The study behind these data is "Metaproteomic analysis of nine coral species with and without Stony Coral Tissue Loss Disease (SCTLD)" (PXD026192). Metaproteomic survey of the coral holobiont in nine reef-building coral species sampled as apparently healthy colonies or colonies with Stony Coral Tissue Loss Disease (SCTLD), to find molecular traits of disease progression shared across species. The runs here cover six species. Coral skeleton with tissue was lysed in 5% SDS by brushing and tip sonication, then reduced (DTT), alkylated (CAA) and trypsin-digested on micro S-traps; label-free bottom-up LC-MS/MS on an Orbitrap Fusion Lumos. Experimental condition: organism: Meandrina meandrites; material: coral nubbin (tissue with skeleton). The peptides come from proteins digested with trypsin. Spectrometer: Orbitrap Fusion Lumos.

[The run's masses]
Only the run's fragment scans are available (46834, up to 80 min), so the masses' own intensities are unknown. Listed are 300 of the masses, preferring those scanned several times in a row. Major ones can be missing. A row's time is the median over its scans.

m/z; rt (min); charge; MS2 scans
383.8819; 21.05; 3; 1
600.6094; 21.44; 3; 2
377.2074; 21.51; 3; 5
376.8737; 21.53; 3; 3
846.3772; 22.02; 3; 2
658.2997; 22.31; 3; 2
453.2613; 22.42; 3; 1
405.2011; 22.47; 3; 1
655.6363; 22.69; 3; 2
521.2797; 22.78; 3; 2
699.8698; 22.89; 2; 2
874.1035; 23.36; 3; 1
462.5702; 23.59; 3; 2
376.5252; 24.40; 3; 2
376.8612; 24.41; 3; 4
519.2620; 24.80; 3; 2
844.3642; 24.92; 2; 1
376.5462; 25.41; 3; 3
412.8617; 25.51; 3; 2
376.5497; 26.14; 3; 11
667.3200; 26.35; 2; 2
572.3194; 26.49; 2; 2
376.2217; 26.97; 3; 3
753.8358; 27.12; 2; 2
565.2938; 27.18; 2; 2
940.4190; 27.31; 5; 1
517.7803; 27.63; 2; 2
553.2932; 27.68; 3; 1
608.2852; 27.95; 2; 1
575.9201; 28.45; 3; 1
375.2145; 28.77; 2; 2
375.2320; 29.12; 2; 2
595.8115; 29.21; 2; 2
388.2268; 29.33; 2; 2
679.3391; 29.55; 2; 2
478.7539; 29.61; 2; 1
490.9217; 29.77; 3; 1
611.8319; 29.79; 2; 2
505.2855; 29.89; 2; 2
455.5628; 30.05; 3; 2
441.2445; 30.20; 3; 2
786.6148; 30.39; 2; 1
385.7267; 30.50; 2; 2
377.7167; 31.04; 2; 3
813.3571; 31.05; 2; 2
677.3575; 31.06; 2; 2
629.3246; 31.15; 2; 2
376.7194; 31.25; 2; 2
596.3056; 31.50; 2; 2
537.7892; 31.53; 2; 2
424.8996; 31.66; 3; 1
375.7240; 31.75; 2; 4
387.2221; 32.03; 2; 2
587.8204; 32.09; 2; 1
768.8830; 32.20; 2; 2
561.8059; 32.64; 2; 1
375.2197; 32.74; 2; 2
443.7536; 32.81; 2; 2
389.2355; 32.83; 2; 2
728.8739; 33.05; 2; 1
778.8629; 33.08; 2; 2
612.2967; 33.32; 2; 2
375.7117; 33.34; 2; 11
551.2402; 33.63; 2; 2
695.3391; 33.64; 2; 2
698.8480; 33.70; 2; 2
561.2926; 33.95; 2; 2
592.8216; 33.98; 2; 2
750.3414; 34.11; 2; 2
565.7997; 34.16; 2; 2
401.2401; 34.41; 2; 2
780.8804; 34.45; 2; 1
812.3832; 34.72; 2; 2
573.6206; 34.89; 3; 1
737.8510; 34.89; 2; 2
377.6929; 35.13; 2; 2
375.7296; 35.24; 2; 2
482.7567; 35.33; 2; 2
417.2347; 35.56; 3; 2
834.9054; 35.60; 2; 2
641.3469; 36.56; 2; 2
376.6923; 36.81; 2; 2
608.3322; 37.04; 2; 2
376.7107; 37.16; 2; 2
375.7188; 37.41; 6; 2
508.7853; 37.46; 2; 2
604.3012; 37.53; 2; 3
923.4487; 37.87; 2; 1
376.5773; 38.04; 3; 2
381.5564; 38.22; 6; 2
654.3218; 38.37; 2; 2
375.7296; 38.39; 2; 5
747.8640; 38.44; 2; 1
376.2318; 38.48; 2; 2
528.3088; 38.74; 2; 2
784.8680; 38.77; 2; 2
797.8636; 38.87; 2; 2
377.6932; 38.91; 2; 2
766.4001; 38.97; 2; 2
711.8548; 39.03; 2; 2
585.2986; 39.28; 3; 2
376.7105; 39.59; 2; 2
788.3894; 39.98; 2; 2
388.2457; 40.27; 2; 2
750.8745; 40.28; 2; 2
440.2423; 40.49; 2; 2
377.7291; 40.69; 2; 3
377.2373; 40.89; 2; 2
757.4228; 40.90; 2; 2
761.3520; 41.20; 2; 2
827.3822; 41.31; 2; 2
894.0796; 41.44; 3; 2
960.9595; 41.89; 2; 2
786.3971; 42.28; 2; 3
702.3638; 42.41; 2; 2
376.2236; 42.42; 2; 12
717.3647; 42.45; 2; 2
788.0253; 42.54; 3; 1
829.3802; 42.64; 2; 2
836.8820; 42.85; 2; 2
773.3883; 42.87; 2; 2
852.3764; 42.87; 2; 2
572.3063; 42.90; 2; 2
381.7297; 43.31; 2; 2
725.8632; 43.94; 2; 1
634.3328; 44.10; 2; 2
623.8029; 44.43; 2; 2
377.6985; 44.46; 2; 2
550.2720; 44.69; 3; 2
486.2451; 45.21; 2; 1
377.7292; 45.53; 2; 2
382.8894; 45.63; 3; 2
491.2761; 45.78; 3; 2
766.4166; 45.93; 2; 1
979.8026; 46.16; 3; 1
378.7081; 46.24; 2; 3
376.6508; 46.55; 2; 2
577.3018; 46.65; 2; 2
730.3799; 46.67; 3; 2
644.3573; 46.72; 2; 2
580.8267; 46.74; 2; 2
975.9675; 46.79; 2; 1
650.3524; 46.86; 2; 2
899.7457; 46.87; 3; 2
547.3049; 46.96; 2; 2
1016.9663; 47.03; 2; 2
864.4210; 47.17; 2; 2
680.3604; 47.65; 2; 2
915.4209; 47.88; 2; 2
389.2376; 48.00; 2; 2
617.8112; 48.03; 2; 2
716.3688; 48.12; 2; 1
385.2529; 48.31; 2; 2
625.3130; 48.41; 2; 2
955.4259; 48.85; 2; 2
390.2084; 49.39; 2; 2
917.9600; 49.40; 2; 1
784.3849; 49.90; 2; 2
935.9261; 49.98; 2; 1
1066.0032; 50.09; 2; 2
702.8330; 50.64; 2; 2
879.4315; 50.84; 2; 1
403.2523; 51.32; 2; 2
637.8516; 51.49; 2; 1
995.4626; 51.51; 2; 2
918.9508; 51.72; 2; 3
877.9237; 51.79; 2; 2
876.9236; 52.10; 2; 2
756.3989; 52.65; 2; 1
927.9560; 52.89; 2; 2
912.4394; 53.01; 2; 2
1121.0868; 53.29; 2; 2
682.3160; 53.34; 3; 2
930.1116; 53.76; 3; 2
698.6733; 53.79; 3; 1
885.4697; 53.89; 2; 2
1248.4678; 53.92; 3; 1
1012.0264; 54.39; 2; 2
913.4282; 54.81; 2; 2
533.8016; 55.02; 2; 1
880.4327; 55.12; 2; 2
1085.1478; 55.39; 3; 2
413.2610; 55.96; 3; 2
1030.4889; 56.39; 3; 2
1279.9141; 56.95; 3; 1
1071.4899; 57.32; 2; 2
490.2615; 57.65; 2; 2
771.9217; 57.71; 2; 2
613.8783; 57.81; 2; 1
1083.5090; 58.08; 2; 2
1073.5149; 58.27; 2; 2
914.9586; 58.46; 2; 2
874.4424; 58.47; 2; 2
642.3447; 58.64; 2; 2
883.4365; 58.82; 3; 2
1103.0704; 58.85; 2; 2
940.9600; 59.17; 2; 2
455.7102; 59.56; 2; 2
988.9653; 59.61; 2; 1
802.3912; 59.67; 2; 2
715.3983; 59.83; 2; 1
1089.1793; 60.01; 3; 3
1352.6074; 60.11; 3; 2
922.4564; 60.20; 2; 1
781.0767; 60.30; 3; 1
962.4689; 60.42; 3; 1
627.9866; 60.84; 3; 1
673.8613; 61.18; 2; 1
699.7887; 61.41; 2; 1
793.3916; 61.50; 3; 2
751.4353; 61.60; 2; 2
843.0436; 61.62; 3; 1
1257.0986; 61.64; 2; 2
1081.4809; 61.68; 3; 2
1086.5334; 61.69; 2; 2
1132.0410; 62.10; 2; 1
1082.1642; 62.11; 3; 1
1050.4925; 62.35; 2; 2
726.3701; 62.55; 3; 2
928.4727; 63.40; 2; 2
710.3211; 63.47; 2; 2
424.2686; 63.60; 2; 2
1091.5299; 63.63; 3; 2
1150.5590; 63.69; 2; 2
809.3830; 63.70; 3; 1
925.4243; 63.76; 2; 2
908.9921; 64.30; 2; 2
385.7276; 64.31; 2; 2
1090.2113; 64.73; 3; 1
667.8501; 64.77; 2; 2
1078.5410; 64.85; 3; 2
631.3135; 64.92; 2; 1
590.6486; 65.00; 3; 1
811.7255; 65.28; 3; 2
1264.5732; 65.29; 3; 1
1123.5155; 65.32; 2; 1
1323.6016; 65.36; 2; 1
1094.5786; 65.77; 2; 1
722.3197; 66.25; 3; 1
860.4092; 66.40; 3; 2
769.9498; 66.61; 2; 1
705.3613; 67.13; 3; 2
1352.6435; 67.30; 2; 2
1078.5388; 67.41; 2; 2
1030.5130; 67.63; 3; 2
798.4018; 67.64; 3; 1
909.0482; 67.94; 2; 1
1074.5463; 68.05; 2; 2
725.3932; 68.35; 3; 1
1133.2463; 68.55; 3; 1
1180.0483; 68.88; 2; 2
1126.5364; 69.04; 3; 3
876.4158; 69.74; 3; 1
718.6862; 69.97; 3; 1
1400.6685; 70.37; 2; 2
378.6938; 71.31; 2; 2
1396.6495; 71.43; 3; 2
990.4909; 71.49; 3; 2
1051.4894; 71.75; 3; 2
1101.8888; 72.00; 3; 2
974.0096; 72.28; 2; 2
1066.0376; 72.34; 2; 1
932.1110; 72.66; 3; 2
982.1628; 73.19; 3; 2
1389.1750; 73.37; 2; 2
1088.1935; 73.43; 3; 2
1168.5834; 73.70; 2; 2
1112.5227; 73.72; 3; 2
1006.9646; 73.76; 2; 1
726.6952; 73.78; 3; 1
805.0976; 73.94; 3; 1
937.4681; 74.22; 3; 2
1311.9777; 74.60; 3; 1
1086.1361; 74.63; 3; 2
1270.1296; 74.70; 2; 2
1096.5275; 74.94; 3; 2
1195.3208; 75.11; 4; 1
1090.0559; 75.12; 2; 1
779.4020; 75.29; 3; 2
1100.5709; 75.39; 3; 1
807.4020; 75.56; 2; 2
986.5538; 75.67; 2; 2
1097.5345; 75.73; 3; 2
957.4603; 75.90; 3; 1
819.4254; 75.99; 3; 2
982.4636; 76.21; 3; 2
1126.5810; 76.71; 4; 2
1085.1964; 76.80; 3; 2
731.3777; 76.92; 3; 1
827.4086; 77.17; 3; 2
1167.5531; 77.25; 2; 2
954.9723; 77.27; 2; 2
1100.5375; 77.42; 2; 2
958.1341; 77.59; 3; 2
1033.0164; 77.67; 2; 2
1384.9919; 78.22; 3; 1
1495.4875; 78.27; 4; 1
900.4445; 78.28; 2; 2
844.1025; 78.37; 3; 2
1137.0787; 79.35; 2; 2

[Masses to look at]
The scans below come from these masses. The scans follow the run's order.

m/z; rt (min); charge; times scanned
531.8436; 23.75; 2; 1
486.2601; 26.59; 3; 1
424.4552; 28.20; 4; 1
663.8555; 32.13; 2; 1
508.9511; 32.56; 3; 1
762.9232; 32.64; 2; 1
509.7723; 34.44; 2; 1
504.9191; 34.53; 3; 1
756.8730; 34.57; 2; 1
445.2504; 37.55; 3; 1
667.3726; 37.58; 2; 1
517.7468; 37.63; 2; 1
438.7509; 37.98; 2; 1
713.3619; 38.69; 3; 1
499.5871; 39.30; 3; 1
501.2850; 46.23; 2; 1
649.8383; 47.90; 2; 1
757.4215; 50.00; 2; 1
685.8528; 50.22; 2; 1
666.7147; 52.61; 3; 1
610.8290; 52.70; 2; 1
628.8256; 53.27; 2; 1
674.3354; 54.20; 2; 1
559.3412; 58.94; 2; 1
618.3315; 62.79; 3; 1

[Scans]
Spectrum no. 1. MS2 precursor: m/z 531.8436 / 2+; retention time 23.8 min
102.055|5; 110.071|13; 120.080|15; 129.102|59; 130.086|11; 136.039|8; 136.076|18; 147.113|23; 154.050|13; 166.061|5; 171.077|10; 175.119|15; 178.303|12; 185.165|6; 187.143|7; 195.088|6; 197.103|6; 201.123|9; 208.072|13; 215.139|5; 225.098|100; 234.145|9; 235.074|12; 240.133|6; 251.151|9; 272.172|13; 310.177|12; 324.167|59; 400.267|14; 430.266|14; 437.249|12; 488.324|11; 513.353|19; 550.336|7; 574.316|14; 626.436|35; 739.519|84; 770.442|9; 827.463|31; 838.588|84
Annotation: 225.098 (b2) | 739.519 (y6) | 838.588 (y7) | 324.167 (b3) | 626.436 (y5) | 513.353 (y4) | 175.119 (y1) | 400.267 (y3) | 110.071 (immonium H) | 272.172 (y2) | 437.249 (b4) | 488.324 (y8 2+) | 550.336 (b5) | 197.103 (a2)
Best match: SHVIILKPR
Reliability: 75%
Also possible: SHVILLKPR, probability 25%

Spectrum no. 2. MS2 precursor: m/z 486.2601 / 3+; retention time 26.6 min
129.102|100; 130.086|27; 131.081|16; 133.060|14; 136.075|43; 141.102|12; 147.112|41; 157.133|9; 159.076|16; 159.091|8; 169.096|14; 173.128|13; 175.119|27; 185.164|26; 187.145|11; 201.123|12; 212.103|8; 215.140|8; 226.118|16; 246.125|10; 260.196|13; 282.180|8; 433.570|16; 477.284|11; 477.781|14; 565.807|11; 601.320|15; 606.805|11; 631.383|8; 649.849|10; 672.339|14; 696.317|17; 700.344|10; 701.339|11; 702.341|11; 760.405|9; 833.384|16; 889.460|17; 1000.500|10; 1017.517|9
Annotation: 129.102 (y1-H2O) | 147.112 (y1) | 130.086 (y1-NH3) | 889.460 (y7) | 131.081 (a2) | 159.076 (b2) | 433.570 (y11 3+) | 226.118 (int. GPA) | 601.320 (y10 2+) | 260.196 (y2) | 565.807 (y9 2+) | 649.849 (y11 2+) | 1000.500 (y8-NH3) | 1017.517 (y8) | 282.180 (int. PAL)
Best match: TGPALQEEENKIK
Reliability: 99%

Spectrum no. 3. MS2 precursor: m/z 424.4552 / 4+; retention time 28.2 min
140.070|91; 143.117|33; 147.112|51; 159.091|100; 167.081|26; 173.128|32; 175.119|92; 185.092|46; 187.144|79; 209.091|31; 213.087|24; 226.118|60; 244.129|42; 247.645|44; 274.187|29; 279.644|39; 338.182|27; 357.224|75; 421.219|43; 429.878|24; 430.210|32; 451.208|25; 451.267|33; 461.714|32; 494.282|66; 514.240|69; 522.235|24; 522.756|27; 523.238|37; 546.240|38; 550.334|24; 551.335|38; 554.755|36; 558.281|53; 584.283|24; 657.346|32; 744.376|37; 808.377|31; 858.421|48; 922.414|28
Annotation: 159.091 (immonium W) | 175.119 (y1) | 357.224 (y3-CH4SO) | 494.282 (y4-CH4SO) | 558.281 (y4) | 858.421 (y7-CH4SO) | 247.645 (y4-CH4SO 2+) | 421.219 (y3) | 279.644 (y4 2+) | 546.240 (y8-NH3 2+) | 744.376 (y6-CH4SO) | 554.755 (y8 2+) | 657.346 (y5-CH4SO) | 430.210 (int. DKW) | 461.714 (y7 2+) | 808.377 (y6) | 274.187 (y2) | 922.414 (y7) | 522.756 (y8-CH4SO 2+) | 451.208 (y10 3+) | 213.087 (b2-H2O)
Best match: ETIDKWNSYHM(ox)VR
Reliability: 99%

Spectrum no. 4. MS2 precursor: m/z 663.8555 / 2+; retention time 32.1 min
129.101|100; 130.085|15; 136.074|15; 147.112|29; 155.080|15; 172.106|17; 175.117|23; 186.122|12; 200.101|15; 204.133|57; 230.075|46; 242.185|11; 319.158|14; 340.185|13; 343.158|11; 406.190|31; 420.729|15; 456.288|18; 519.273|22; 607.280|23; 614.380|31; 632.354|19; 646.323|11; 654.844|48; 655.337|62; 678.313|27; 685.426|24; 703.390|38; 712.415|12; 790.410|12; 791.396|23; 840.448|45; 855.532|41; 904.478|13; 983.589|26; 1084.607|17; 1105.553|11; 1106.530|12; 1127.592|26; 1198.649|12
Annotation: 129.101 (y1-H2O) | 655.337 (prec-NH3 2+) | 204.133 (y2) | 654.844 (prec-H2O 2+) | 840.448 (y8) | 703.390 (y7) | 147.112 (y1) | 1127.592 (y11) | 607.280 (b6-NH3) | 172.106 (a2) | 420.729 (y8 2+) | 200.101 (b2) | 130.085 (y1-NH3) | 319.158 (y3) | 1106.530 (b11-NH3) | 186.122 (y2-H2O) | 1105.553 (b11-H2O)
Best match: QASSLHSLIADGK
Reliability: 99%

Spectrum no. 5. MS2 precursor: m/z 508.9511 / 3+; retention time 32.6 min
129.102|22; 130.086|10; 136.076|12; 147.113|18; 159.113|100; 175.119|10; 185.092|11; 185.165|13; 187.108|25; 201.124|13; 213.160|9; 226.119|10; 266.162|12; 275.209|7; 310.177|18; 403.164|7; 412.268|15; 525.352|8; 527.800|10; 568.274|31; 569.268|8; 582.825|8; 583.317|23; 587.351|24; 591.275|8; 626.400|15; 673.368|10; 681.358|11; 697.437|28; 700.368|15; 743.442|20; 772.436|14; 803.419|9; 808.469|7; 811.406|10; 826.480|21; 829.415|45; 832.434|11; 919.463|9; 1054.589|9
Annotation: 568.274 (b5-H2O) | 697.437 (y6) | 583.317 (y10-NH3 2+) | 129.102 (y1-H2O) | 826.480 (y7) | 147.113 (y1) | 626.400 (y5) | 412.268 (y3) | 681.358 (b6-H2O) | 130.086 (y1-NH3) | 527.800 (y9 2+) | 1054.589 (y9) | 582.825 (y10-H2O 2+) | 525.352 (y4) | 275.209 (y2) | 808.469 (y7-H2O)
Best match: QTIQDLEATIHKK
Reliability: 99%

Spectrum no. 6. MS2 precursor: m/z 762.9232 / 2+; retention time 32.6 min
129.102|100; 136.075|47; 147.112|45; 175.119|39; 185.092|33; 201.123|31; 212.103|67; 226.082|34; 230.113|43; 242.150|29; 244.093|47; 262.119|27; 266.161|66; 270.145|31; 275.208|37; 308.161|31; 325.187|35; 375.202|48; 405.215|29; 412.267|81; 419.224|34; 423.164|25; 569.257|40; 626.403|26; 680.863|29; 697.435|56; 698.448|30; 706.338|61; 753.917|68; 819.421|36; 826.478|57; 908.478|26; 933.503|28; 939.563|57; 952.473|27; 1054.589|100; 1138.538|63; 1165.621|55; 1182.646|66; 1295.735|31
The same neutral mass as scan 5, at another charge and at about the same time. Shared peaks include scan 5's y1, y2, y3, y5, y6, y7 and y9.
Annotation: 129.102 (y1-H2O) | 1054.589 (y9) | 412.267 (y3) | 753.917 (prec-H2O 2+) | 212.103 (b2-H2O) | 1182.646 (y10) | 266.161 (int. HK) | 826.478 (y7) | 939.563 (y8) | 697.435 (y6) | 1165.621 (y10-NH3) | 244.093 (int. QD) | 147.112 (y1) | 230.113 (b2) | 569.257 (b5-NH3) | 275.208 (y2) | 325.187 (b3-H2O) | 1295.735 (y11) | 242.150 (int. IQ) | 680.863 (b12-H2O 2+) | 626.403 (y5)
Best match: QTIQDLEATIHKK
Reliability: 99%

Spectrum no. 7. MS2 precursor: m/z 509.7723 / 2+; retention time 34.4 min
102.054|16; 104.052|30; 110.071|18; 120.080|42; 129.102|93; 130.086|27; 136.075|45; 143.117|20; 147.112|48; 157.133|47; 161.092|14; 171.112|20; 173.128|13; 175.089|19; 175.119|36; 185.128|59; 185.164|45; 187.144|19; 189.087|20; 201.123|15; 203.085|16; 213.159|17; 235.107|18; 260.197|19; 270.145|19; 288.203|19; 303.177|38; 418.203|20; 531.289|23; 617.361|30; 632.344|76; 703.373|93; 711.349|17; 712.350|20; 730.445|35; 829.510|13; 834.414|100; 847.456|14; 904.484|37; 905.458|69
Annotation: 834.414 (y8) | 703.373 (y7) | 632.344 (y6) | 905.458 (y9) | 185.128 (b2) | 157.133 (a2) | 303.177 (y3) | 175.119 (y1) | 104.052 (immonium M) | 531.289 (y5) | 418.203 (y4) | 175.089 (int. AM-CO) | 203.085 (int. AM)
Best match: IAMATLDAGR
Reliability: 99%

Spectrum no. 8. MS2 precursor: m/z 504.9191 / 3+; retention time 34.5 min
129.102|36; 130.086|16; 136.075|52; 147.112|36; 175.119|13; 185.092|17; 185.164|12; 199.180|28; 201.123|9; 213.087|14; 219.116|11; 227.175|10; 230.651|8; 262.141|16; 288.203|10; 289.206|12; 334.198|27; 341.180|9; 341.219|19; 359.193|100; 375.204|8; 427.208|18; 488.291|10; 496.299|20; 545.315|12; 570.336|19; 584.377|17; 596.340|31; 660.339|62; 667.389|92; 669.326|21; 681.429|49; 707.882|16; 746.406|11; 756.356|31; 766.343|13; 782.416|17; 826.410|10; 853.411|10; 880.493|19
Annotation: 359.193 (y3) | 660.339 (b6) | 136.075 (immonium Y) | 129.102 (y1-H2O) | 147.112 (y1) | 596.340 (b6-CH4SO) | 756.356 (y6) | 669.326 (y5) | 427.208 (y7 2+) | 185.092 (int. PS) | 130.086 (y1-NH3) | 262.141 (y2) | 213.087 (int. DP) | 545.315 (b5) | 853.411 (y7) | 826.410 (b8-H2O) | 488.291 (b4) | 341.180 (y3-H2O) | 375.204 (b3)
Best match: KM(ox)VIGDPSYFPDK
Reliability: 99%

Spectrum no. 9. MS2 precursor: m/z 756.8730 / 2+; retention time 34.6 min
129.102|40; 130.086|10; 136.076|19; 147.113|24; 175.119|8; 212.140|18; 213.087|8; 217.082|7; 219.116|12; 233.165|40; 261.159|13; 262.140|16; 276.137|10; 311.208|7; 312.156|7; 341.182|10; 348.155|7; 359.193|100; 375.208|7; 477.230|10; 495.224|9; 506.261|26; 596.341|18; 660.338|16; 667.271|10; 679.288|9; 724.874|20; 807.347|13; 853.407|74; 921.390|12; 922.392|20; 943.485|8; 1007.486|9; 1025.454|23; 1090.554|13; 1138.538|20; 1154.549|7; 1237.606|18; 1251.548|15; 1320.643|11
Same neutral mass as scan 8, at another charge and at about the same time. Shared peaks include scan 8's b3, b6, y1, y2, y3 and y7.
Annotation: 359.193 (y3) | 853.407 (y7) | 129.102 (y1-H2O) | 506.261 (y4) | 147.113 (y1) | 1025.454 (y9) | 1138.538 (y10) | 724.874 (prec-CH4SO 2+) | 136.076 (immonium Y) | 1237.606 (y11) | 596.341 (b6-CH4SO) | 212.140 (b2-CH4SO) | 660.338 (b6) | 262.140 (y2) | 1090.554 (b10-CH4SO) | 1320.643 (y12-CH4SO) | 130.086 (y1-NH3) | 341.182 (y3-H2O) | 276.137 (b2) | 495.224 (int. PSYF) | 1007.486 (b9) | 213.087 (int. DP) | 943.485 (b9-CH4SO) | 311.208 (b3-CH4SO) | 375.208 (b3) | 1154.549 (b10) | 348.155 (int. PSY)
Best match: KM(ox)VIGDPSYFPDK
Reliability: 99%

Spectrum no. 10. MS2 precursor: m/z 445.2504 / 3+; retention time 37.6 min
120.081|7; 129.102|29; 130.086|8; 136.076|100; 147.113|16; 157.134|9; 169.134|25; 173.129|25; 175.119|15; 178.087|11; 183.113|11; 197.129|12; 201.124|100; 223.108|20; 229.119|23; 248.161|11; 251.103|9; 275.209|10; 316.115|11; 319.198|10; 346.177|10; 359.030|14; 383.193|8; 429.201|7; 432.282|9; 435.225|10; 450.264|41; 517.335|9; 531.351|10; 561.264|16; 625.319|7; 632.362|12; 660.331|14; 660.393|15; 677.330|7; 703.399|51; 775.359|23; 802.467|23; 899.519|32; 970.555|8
Annotation: 201.124 (int. SL) | 136.076 (immonium Y) | 703.399 (y6) | 450.264 (y8 2+) | 899.519 (y8) | 129.102 (y1-H2O) | 173.129 (int. SL-CO) | 169.134 (int. PV-CO) | 802.467 (y7) | 223.108 (a2) | 147.113 (y1) | 197.129 (int. PV) | 632.362 (y5) | 316.115 (int. ADE) | 183.113 (int. SL-H2O) | 346.177 (b3-H2O) | 275.209 (y2) | 435.225 (b4) | 251.103 (b2) | 517.335 (y4) | 970.555 (y9) | 130.086 (y1-NH3) | 383.193 (int. PVAD) | 429.201 (int. ADEL) | 625.319 (int. PVADEL)
Best match: YSLAPVADELKK
Reliability: 99%

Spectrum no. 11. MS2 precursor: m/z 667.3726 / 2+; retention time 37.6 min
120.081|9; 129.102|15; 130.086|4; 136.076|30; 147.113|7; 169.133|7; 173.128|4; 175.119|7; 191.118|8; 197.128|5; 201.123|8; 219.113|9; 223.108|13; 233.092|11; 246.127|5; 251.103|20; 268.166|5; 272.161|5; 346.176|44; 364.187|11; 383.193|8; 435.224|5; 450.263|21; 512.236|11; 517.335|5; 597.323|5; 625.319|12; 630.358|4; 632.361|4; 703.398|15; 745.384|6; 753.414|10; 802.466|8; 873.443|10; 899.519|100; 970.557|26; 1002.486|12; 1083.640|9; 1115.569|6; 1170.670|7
Same neutral mass as scan 10, in a different charge state and at about the same time. The peaks in common include scan 10's y1, y4, y5, y6, y7, y8, y8 2+ and y9.
Annotation: 899.519 (y8) | 346.176 (b3-H2O) | 136.076 (immonium Y) | 970.557 (y9) | 450.263 (y8 2+) | 251.103 (b2) | 129.102 (y1-H2O) | 703.398 (y6) | 223.108 (a2) | 625.319 (int. PVADEL) | 233.092 (b2-H2O) | 512.236 (int. PVADE) | 364.187 (b3) | 1083.640 (y10) | 802.466 (y7) | 383.193 (int. PVAD) | 201.123 (int. SL) | 1170.670 (y11) | 147.113 (y1) | 169.133 (int. PV-CO) | 517.335 (y4) | 197.128 (int. PV) | 272.161 (int. SLA) | 435.224 (b4) | 268.166 (int. APV) | 130.086 (y1-NH3) | 173.128 (int. SL-CO) | 632.361 (y5)
Best match: YSLAPVADELKK
Reliability: 99%

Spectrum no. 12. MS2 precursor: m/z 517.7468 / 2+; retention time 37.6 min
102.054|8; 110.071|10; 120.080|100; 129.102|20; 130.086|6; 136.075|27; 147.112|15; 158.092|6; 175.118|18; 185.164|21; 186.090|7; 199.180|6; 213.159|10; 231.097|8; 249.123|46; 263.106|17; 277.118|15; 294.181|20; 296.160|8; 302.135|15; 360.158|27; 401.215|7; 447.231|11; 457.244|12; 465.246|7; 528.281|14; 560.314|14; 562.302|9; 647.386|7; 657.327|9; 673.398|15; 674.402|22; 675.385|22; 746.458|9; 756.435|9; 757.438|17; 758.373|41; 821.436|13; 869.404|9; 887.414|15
Annotation: 120.080 (immonium F) | 249.123 (a2) | 758.373 (y6) | 136.075 (immonium Y) | 360.158 (b3-H2O) | 129.102 (y1-H2O) | 294.181 (y2) | 147.112 (y1) | 277.118 (b2) | 302.135 (int. TEA) | 887.414 (y7) | 528.281 (y4) | 457.244 (y3) | 657.327 (y5) | 869.404 (y7-H2O) | 231.097 (int. ET) | 102.054 (immonium E) | 130.086 (y1-NH3)
Best match: FETEAYFK
Reliability: 99%

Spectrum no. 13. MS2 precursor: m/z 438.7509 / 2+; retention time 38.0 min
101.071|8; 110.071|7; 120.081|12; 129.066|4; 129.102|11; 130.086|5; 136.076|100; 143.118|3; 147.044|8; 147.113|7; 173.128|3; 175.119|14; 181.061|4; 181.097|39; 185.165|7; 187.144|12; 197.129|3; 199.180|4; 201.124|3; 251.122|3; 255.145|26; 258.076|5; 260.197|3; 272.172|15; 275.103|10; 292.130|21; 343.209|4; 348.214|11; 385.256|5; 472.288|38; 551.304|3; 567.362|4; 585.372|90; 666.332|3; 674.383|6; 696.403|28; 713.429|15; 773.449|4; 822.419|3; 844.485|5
Annotation: 136.076 (immonium Y) | 585.372 (y5) | 472.288 (y4) | 696.403 (y6-NH3) | 255.145 (y2-NH3) | 292.130 (b2) | 272.172 (y2) | 713.429 (y6) | 175.119 (y1) | 348.214 (y6-H2O 2+) | 275.103 (b2-NH3) | 101.071 (immonium Q) | 385.256 (y3) | 567.362 (y5-H2O) | 201.124 (int. LS) | 173.128 (int. LS-CO)
Best match: YQLSLPR
Reliability: 99%

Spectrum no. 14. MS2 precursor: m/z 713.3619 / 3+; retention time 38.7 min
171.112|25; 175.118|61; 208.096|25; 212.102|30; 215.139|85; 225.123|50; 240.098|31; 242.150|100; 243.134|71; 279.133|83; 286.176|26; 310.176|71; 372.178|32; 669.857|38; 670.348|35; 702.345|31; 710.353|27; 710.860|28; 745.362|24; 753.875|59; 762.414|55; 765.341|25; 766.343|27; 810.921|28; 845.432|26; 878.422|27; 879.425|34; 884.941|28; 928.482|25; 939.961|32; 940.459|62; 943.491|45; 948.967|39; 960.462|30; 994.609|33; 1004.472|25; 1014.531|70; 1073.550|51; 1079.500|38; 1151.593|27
Annotation: 242.150 (int. QI) | 215.139 (a2) | 279.133 (y5-NH3 2+) | 243.134 (b2) | 1014.531 (y9) | 940.459 (y17-NH3 2+ isotope) | 175.118 (y1) | 753.875 (y14 2+) | 225.123 (b2-H2O) | 943.491 (y8) | 939.961 (y17-NH3 2+) | 372.178 (b3) | 702.345 (y6) | 212.102 (int. PN) | 710.860 (y13 2+ isotope) | 1151.593 (y10) | 710.353 (y13 2+) | 1004.472 (y18-NH3 2+) | 745.362 (y14-NH3 2+)
Best match: LEEFISGPNHAQIQQVGDR
Reliability: 99%

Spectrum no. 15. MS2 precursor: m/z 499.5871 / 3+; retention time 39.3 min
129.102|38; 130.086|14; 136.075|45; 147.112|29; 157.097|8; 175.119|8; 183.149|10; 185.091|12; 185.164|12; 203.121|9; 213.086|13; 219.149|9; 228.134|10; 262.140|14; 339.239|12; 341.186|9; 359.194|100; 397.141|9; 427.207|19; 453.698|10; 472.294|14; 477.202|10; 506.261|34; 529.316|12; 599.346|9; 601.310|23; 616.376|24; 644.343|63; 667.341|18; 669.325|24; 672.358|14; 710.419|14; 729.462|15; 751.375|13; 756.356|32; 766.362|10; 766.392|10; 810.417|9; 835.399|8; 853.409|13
Against scan 9, this peptide measures about 15.99 Da lighter. The peaks in common include that scan's y1, y2, y3, y4 and y7. Shifted by that mass: that scan's b6 to 644.343.
Annotation: 359.194 (y3) | 644.343 (b6) | 136.075 (immonium Y) | 129.102 (y1-H2O) | 506.261 (y4) | 756.356 (y6) | 147.112 (y1) | 669.325 (y5) | 427.207 (y7 2+) | 130.086 (y1-NH3) | 472.294 (b4) | 262.140 (y2) | 853.409 (y7) | 213.086 (int. DP) | 185.091 (int. PS) | 529.316 (b5) | 810.417 (b8-H2O) | 341.186 (y3-H2O) | 835.399 (y7-H2O) | 157.097 (int. PS-CO)
Best match: KMVIGDPSYFPDK
Reliability: 99%

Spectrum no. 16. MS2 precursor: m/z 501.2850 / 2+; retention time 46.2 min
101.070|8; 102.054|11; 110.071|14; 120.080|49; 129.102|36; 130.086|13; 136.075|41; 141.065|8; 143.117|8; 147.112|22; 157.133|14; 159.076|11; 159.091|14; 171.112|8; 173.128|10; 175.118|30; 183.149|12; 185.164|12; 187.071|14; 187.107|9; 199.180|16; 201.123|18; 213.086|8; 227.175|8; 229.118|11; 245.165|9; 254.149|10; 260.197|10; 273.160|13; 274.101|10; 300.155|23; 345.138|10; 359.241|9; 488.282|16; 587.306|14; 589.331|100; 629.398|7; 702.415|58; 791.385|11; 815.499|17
Annotation: 589.331 (y5) | 702.415 (y6) | 175.118 (y1) | 300.155 (b3) | 815.499 (y7) | 488.282 (y4) | 187.071 (b2) | 159.076 (a2) | 102.054 (immonium E) | 359.241 (y3)
Best match: ADLLTEALR
Reliability: 99%

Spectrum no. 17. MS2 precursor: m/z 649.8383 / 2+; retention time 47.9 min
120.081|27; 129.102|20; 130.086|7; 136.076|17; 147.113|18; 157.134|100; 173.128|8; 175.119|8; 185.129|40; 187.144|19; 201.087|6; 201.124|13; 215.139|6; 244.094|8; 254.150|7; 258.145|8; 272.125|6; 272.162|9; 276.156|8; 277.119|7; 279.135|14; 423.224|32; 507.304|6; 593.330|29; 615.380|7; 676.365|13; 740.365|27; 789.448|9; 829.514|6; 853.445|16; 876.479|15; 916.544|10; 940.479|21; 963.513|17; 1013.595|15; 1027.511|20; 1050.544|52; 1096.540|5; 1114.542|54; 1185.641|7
Annotation: 157.134 (a2) | 1114.542 (y10) | 1050.544 (y10-CH4SO) | 185.129 (b2) | 423.224 (y3) | 593.330 (y5) | 740.365 (y6) | 120.081 (immonium F) | 940.479 (y8) | 129.102 (y1-H2O) | 1027.511 (y9) | 147.113 (y1) | 963.513 (y9-CH4SO) | 853.445 (y7) | 876.479 (y8-CH4SO) | 201.124 (int. LS) | 676.365 (y6-CH4SO) | 789.448 (y7-CH4SO) | 272.162 (b3) | 173.128 (int. LS-CO) | 258.145 (y2-H2O) | 276.156 (y2) | 130.086 (y1-NH3) | 254.150 (b3-H2O) | 277.119 (int. FE) | 1096.540 (y10-H2O)
Best match: ALSSSLM(ox)GIFEK
Reliability: 99%

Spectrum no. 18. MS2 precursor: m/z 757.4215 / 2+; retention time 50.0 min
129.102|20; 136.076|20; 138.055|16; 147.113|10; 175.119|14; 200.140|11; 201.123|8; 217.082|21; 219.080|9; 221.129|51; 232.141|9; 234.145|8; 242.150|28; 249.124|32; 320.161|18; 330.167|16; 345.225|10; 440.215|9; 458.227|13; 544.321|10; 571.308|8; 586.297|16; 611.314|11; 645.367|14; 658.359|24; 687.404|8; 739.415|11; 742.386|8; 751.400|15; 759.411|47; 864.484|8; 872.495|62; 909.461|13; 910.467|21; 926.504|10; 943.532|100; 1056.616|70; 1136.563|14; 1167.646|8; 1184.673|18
Annotation: 943.532 (y9) | 1056.616 (y10) | 872.495 (y8) | 759.411 (y7) | 242.150 (int. LQ) | 217.082 (b2) | 1184.673 (y11) | 330.167 (b3) | 175.119 (y1) | 645.367 (y6) | 458.227 (b4) | 544.321 (y5) | 926.504 (y9-NH3) | 345.225 (y3) | 440.215 (b4-H2O) | 232.141 (y2) | 742.386 (y7-NH3) | 1167.646 (y11-NH3) | 571.308 (b5)
Best match: TDLQIALNTAQLGR
Reliability: 99%

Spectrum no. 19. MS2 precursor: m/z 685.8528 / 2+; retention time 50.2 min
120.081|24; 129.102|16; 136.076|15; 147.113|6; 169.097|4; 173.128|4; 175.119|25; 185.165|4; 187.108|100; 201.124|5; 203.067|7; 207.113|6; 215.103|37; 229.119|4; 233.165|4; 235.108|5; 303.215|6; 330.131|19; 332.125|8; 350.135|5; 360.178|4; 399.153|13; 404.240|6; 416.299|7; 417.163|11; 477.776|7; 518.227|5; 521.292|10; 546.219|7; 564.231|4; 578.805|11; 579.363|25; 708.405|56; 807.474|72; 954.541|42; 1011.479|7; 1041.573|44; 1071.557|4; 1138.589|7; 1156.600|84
Annotation: 187.108 (a2) | 1156.600 (y9) | 807.474 (y6) | 1041.573 (y8) | 954.541 (y7) | 215.103 (b2) | 175.119 (y1) | 579.363 (y4) | 120.081 (immonium F) | 330.131 (b3) | 136.076 (immonium Y) | 399.153 (b4-H2O) | 578.805 (y9 2+) | 417.163 (b4) | 521.292 (y8 2+) | 332.125 (int. DSF-H2O) | 477.776 (y7 2+) | 546.219 (b5-H2O) | 416.299 (y3) | 203.067 (int. DS) | 1138.589 (y9-H2O) | 303.215 (y2) | 404.240 (y6 2+) | 207.113 (int. SF-CO) | 350.135 (int. DSF) | 235.108 (int. SF) | 201.124 (int. ID-CO) | 229.119 (int. ID) | 564.231 (b5)
Best match: DVDSFIDYLKR
Reliability: 99%

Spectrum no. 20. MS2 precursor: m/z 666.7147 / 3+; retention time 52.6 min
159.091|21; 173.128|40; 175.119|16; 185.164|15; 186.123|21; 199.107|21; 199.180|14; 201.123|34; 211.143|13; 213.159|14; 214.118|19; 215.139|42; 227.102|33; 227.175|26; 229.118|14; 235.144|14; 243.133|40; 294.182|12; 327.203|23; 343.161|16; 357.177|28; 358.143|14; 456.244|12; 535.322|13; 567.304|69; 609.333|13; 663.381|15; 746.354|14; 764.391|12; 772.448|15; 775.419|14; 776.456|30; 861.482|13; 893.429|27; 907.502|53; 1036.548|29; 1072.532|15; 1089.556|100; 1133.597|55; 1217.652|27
Annotation: 1089.556 (y9) | 215.139 (a2) | 243.133 (b2) | 357.177 (b3) | 1217.652 (y10) | 893.429 (y7) | 327.203 (int. NVL) | 343.161 (int. ENV) | 1072.532 (y9-NH3) | 609.333 (y10 2+) | 456.244 (b4) | 764.391 (y6) | 294.182 (y2)
Best match: IENVLLVKPVELQN(deam)NFK
Reliability: 50%
Also possible: IENVLLVKPVELQNN(deam)FK, probability 40%; IENVLLVKPVELQ(deam)NNFK, probability 5%

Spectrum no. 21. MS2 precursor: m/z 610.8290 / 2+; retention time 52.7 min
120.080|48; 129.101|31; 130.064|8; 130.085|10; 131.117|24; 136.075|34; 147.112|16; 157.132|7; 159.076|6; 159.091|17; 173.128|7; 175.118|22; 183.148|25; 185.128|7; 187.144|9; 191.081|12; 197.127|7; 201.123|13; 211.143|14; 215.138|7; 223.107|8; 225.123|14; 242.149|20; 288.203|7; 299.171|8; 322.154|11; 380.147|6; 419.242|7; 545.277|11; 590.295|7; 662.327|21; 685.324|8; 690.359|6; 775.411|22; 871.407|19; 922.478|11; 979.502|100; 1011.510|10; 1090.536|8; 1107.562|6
Annotation: 979.502 (y8) | 120.080 (immonium F) | 175.118 (y1) | 775.411 (y6) | 662.327 (y5) | 242.149 (b2) | 225.123 (b2-NH3) | 545.277 (y9-H2O 2+) | 922.478 (y7) | 1090.536 (y9-NH3) | 299.171 (b3) | 419.242 (y3) | 288.203 (y2) | 1107.562 (y9)
Best match: LQGFLNEMLR
Reliability: 99%

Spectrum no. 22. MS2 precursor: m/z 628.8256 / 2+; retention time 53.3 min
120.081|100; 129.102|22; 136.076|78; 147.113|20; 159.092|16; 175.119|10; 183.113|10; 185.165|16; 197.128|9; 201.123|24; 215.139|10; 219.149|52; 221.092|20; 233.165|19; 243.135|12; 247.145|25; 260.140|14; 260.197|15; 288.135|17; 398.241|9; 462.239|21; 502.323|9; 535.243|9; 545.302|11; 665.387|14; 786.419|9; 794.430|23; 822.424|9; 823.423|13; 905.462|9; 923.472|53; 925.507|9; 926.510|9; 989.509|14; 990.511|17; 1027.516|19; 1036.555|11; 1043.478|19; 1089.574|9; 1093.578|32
Annotation: 136.076 (immonium Y) | 923.472 (y7) | 1093.578 (y9) | 794.430 (y6) | 129.102 (y1-H2O) | 462.239 (y7 2+) | 147.113 (y1) | 221.092 (b2) | 260.197 (y2) | 665.387 (y5) | 1036.555 (y8) | 905.462 (y7-H2O) | 535.243 (int. IEEY) | 502.323 (y4)
Best match: YGIEEYLEIK
Reliability: 99%

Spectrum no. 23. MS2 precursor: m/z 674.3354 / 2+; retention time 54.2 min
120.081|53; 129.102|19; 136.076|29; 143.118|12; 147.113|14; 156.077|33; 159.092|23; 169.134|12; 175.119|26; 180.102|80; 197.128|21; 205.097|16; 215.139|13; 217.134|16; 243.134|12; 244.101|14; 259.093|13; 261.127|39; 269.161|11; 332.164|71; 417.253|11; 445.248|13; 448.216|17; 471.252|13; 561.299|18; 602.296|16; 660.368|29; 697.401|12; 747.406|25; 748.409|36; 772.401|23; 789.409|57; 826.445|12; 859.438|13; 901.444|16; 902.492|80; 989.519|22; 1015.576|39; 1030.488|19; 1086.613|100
Annotation: 120.081 (immonium F) | 156.077 (y1) | 772.401 (y7) | 1030.488 (y9) | 205.097 (b2) | 602.296 (y5) | 901.444 (y8) | 471.252 (y4) | 269.161 (y2)
Best match: FGIEEGLMTTIH
Reliability: 99%

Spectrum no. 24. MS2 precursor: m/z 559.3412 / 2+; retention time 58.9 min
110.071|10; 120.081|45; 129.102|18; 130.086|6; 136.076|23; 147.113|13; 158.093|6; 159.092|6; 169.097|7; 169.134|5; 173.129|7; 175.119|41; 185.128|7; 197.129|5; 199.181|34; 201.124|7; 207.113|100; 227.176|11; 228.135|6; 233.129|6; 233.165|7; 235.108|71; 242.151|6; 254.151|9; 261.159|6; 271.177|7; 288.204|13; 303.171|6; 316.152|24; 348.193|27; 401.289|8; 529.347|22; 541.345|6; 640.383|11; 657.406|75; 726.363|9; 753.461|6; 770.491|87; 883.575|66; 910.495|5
Annotation: 207.113 (a2) | 770.491 (y6) | 657.406 (y5) | 235.108 (b2) | 883.575 (y7) | 120.081 (immonium F) | 175.119 (y1) | 199.181 (int. LL-CO) | 348.193 (b3) | 529.347 (y4) | 288.204 (y2) | 227.176 (int. LL) | 640.383 (y5-NH3) | 401.289 (y3) | 271.177 (y2-NH3) | 233.165 (int. FL-CO) | 261.159 (int. FL) | 242.151 (int. LQ) | 753.461 (y6-NH3) | 158.093 (y1-NH3)
Best match: SFLLQQLLR
Reliability: 99%

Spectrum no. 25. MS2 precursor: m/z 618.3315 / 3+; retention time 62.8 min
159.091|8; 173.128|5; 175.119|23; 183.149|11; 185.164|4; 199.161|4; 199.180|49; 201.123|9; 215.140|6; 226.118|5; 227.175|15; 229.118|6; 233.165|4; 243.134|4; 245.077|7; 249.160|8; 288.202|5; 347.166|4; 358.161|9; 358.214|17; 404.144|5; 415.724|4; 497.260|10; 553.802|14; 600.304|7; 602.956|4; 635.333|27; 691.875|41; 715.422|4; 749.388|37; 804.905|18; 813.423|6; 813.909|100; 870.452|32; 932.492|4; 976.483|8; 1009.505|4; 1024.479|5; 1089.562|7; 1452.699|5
Annotation: 813.909 (y13 2+) | 199.180 (a2) | 691.875 (y11 2+) | 749.388 (y12 2+) | 870.452 (y14 2+) | 635.333 (y10 2+) | 175.119 (y1) | 804.905 (y13-H2O 2+) | 358.214 (y6 2+) | 227.175 (b2) | 553.802 (y9 2+) | 497.260 (y8 2+) | 358.161 (int. LED) | 201.123 (int. DL-CO) | 976.483 (y8-NH3) | 1089.562 (y9-NH3) | 245.077 (int. ED) | 229.118 (int. DL) | 813.423 (y7-NH3) | 347.166 (y3) | 715.422 (y6) | 415.724 (y7 2+) | 243.134 (y4-H2O 2+)
Best match: LLEDLYLYDVLRGDR
Reliability: 99%

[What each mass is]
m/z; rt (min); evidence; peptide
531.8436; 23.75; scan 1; SHVIILKPR (I or L uncertain)
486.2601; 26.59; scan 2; TGPALQEEENKIK
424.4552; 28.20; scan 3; ETIDKWNSYHM(ox)VR
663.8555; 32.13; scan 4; QASSLHSLIADGK
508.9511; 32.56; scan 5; QTIQDLEATIHKK
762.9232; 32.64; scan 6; QTIQDLEATIHKK
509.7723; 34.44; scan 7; IAMATLDAGR
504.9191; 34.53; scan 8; KM(ox)VIGDPSYFPDK
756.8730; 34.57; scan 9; KM(ox)VIGDPSYFPDK
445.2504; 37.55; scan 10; YSLAPVADELKK
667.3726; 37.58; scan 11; YSLAPVADELKK
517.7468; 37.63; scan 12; FETEAYFK
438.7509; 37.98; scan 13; YQLSLPR
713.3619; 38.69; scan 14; LEEFISGPNHAQIQQVGDR
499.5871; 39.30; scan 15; KMVIGDPSYFPDK
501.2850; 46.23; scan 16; ADLLTEALR
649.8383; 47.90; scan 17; ALSSSLM(ox)GIFEK
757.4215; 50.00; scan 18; TDLQIALNTAQLGR
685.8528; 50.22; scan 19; DVDSFIDYLKR
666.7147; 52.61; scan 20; IENVLLVKPVELQN(deam)NFK (site uncertain)
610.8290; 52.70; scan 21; LQGFLNEMLR
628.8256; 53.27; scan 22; YGIEEYLEIK
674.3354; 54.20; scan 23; FGIEEGLMTTIH
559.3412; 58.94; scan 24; SFLLQQLLR
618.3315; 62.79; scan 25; LLEDLYLYDVLRGDR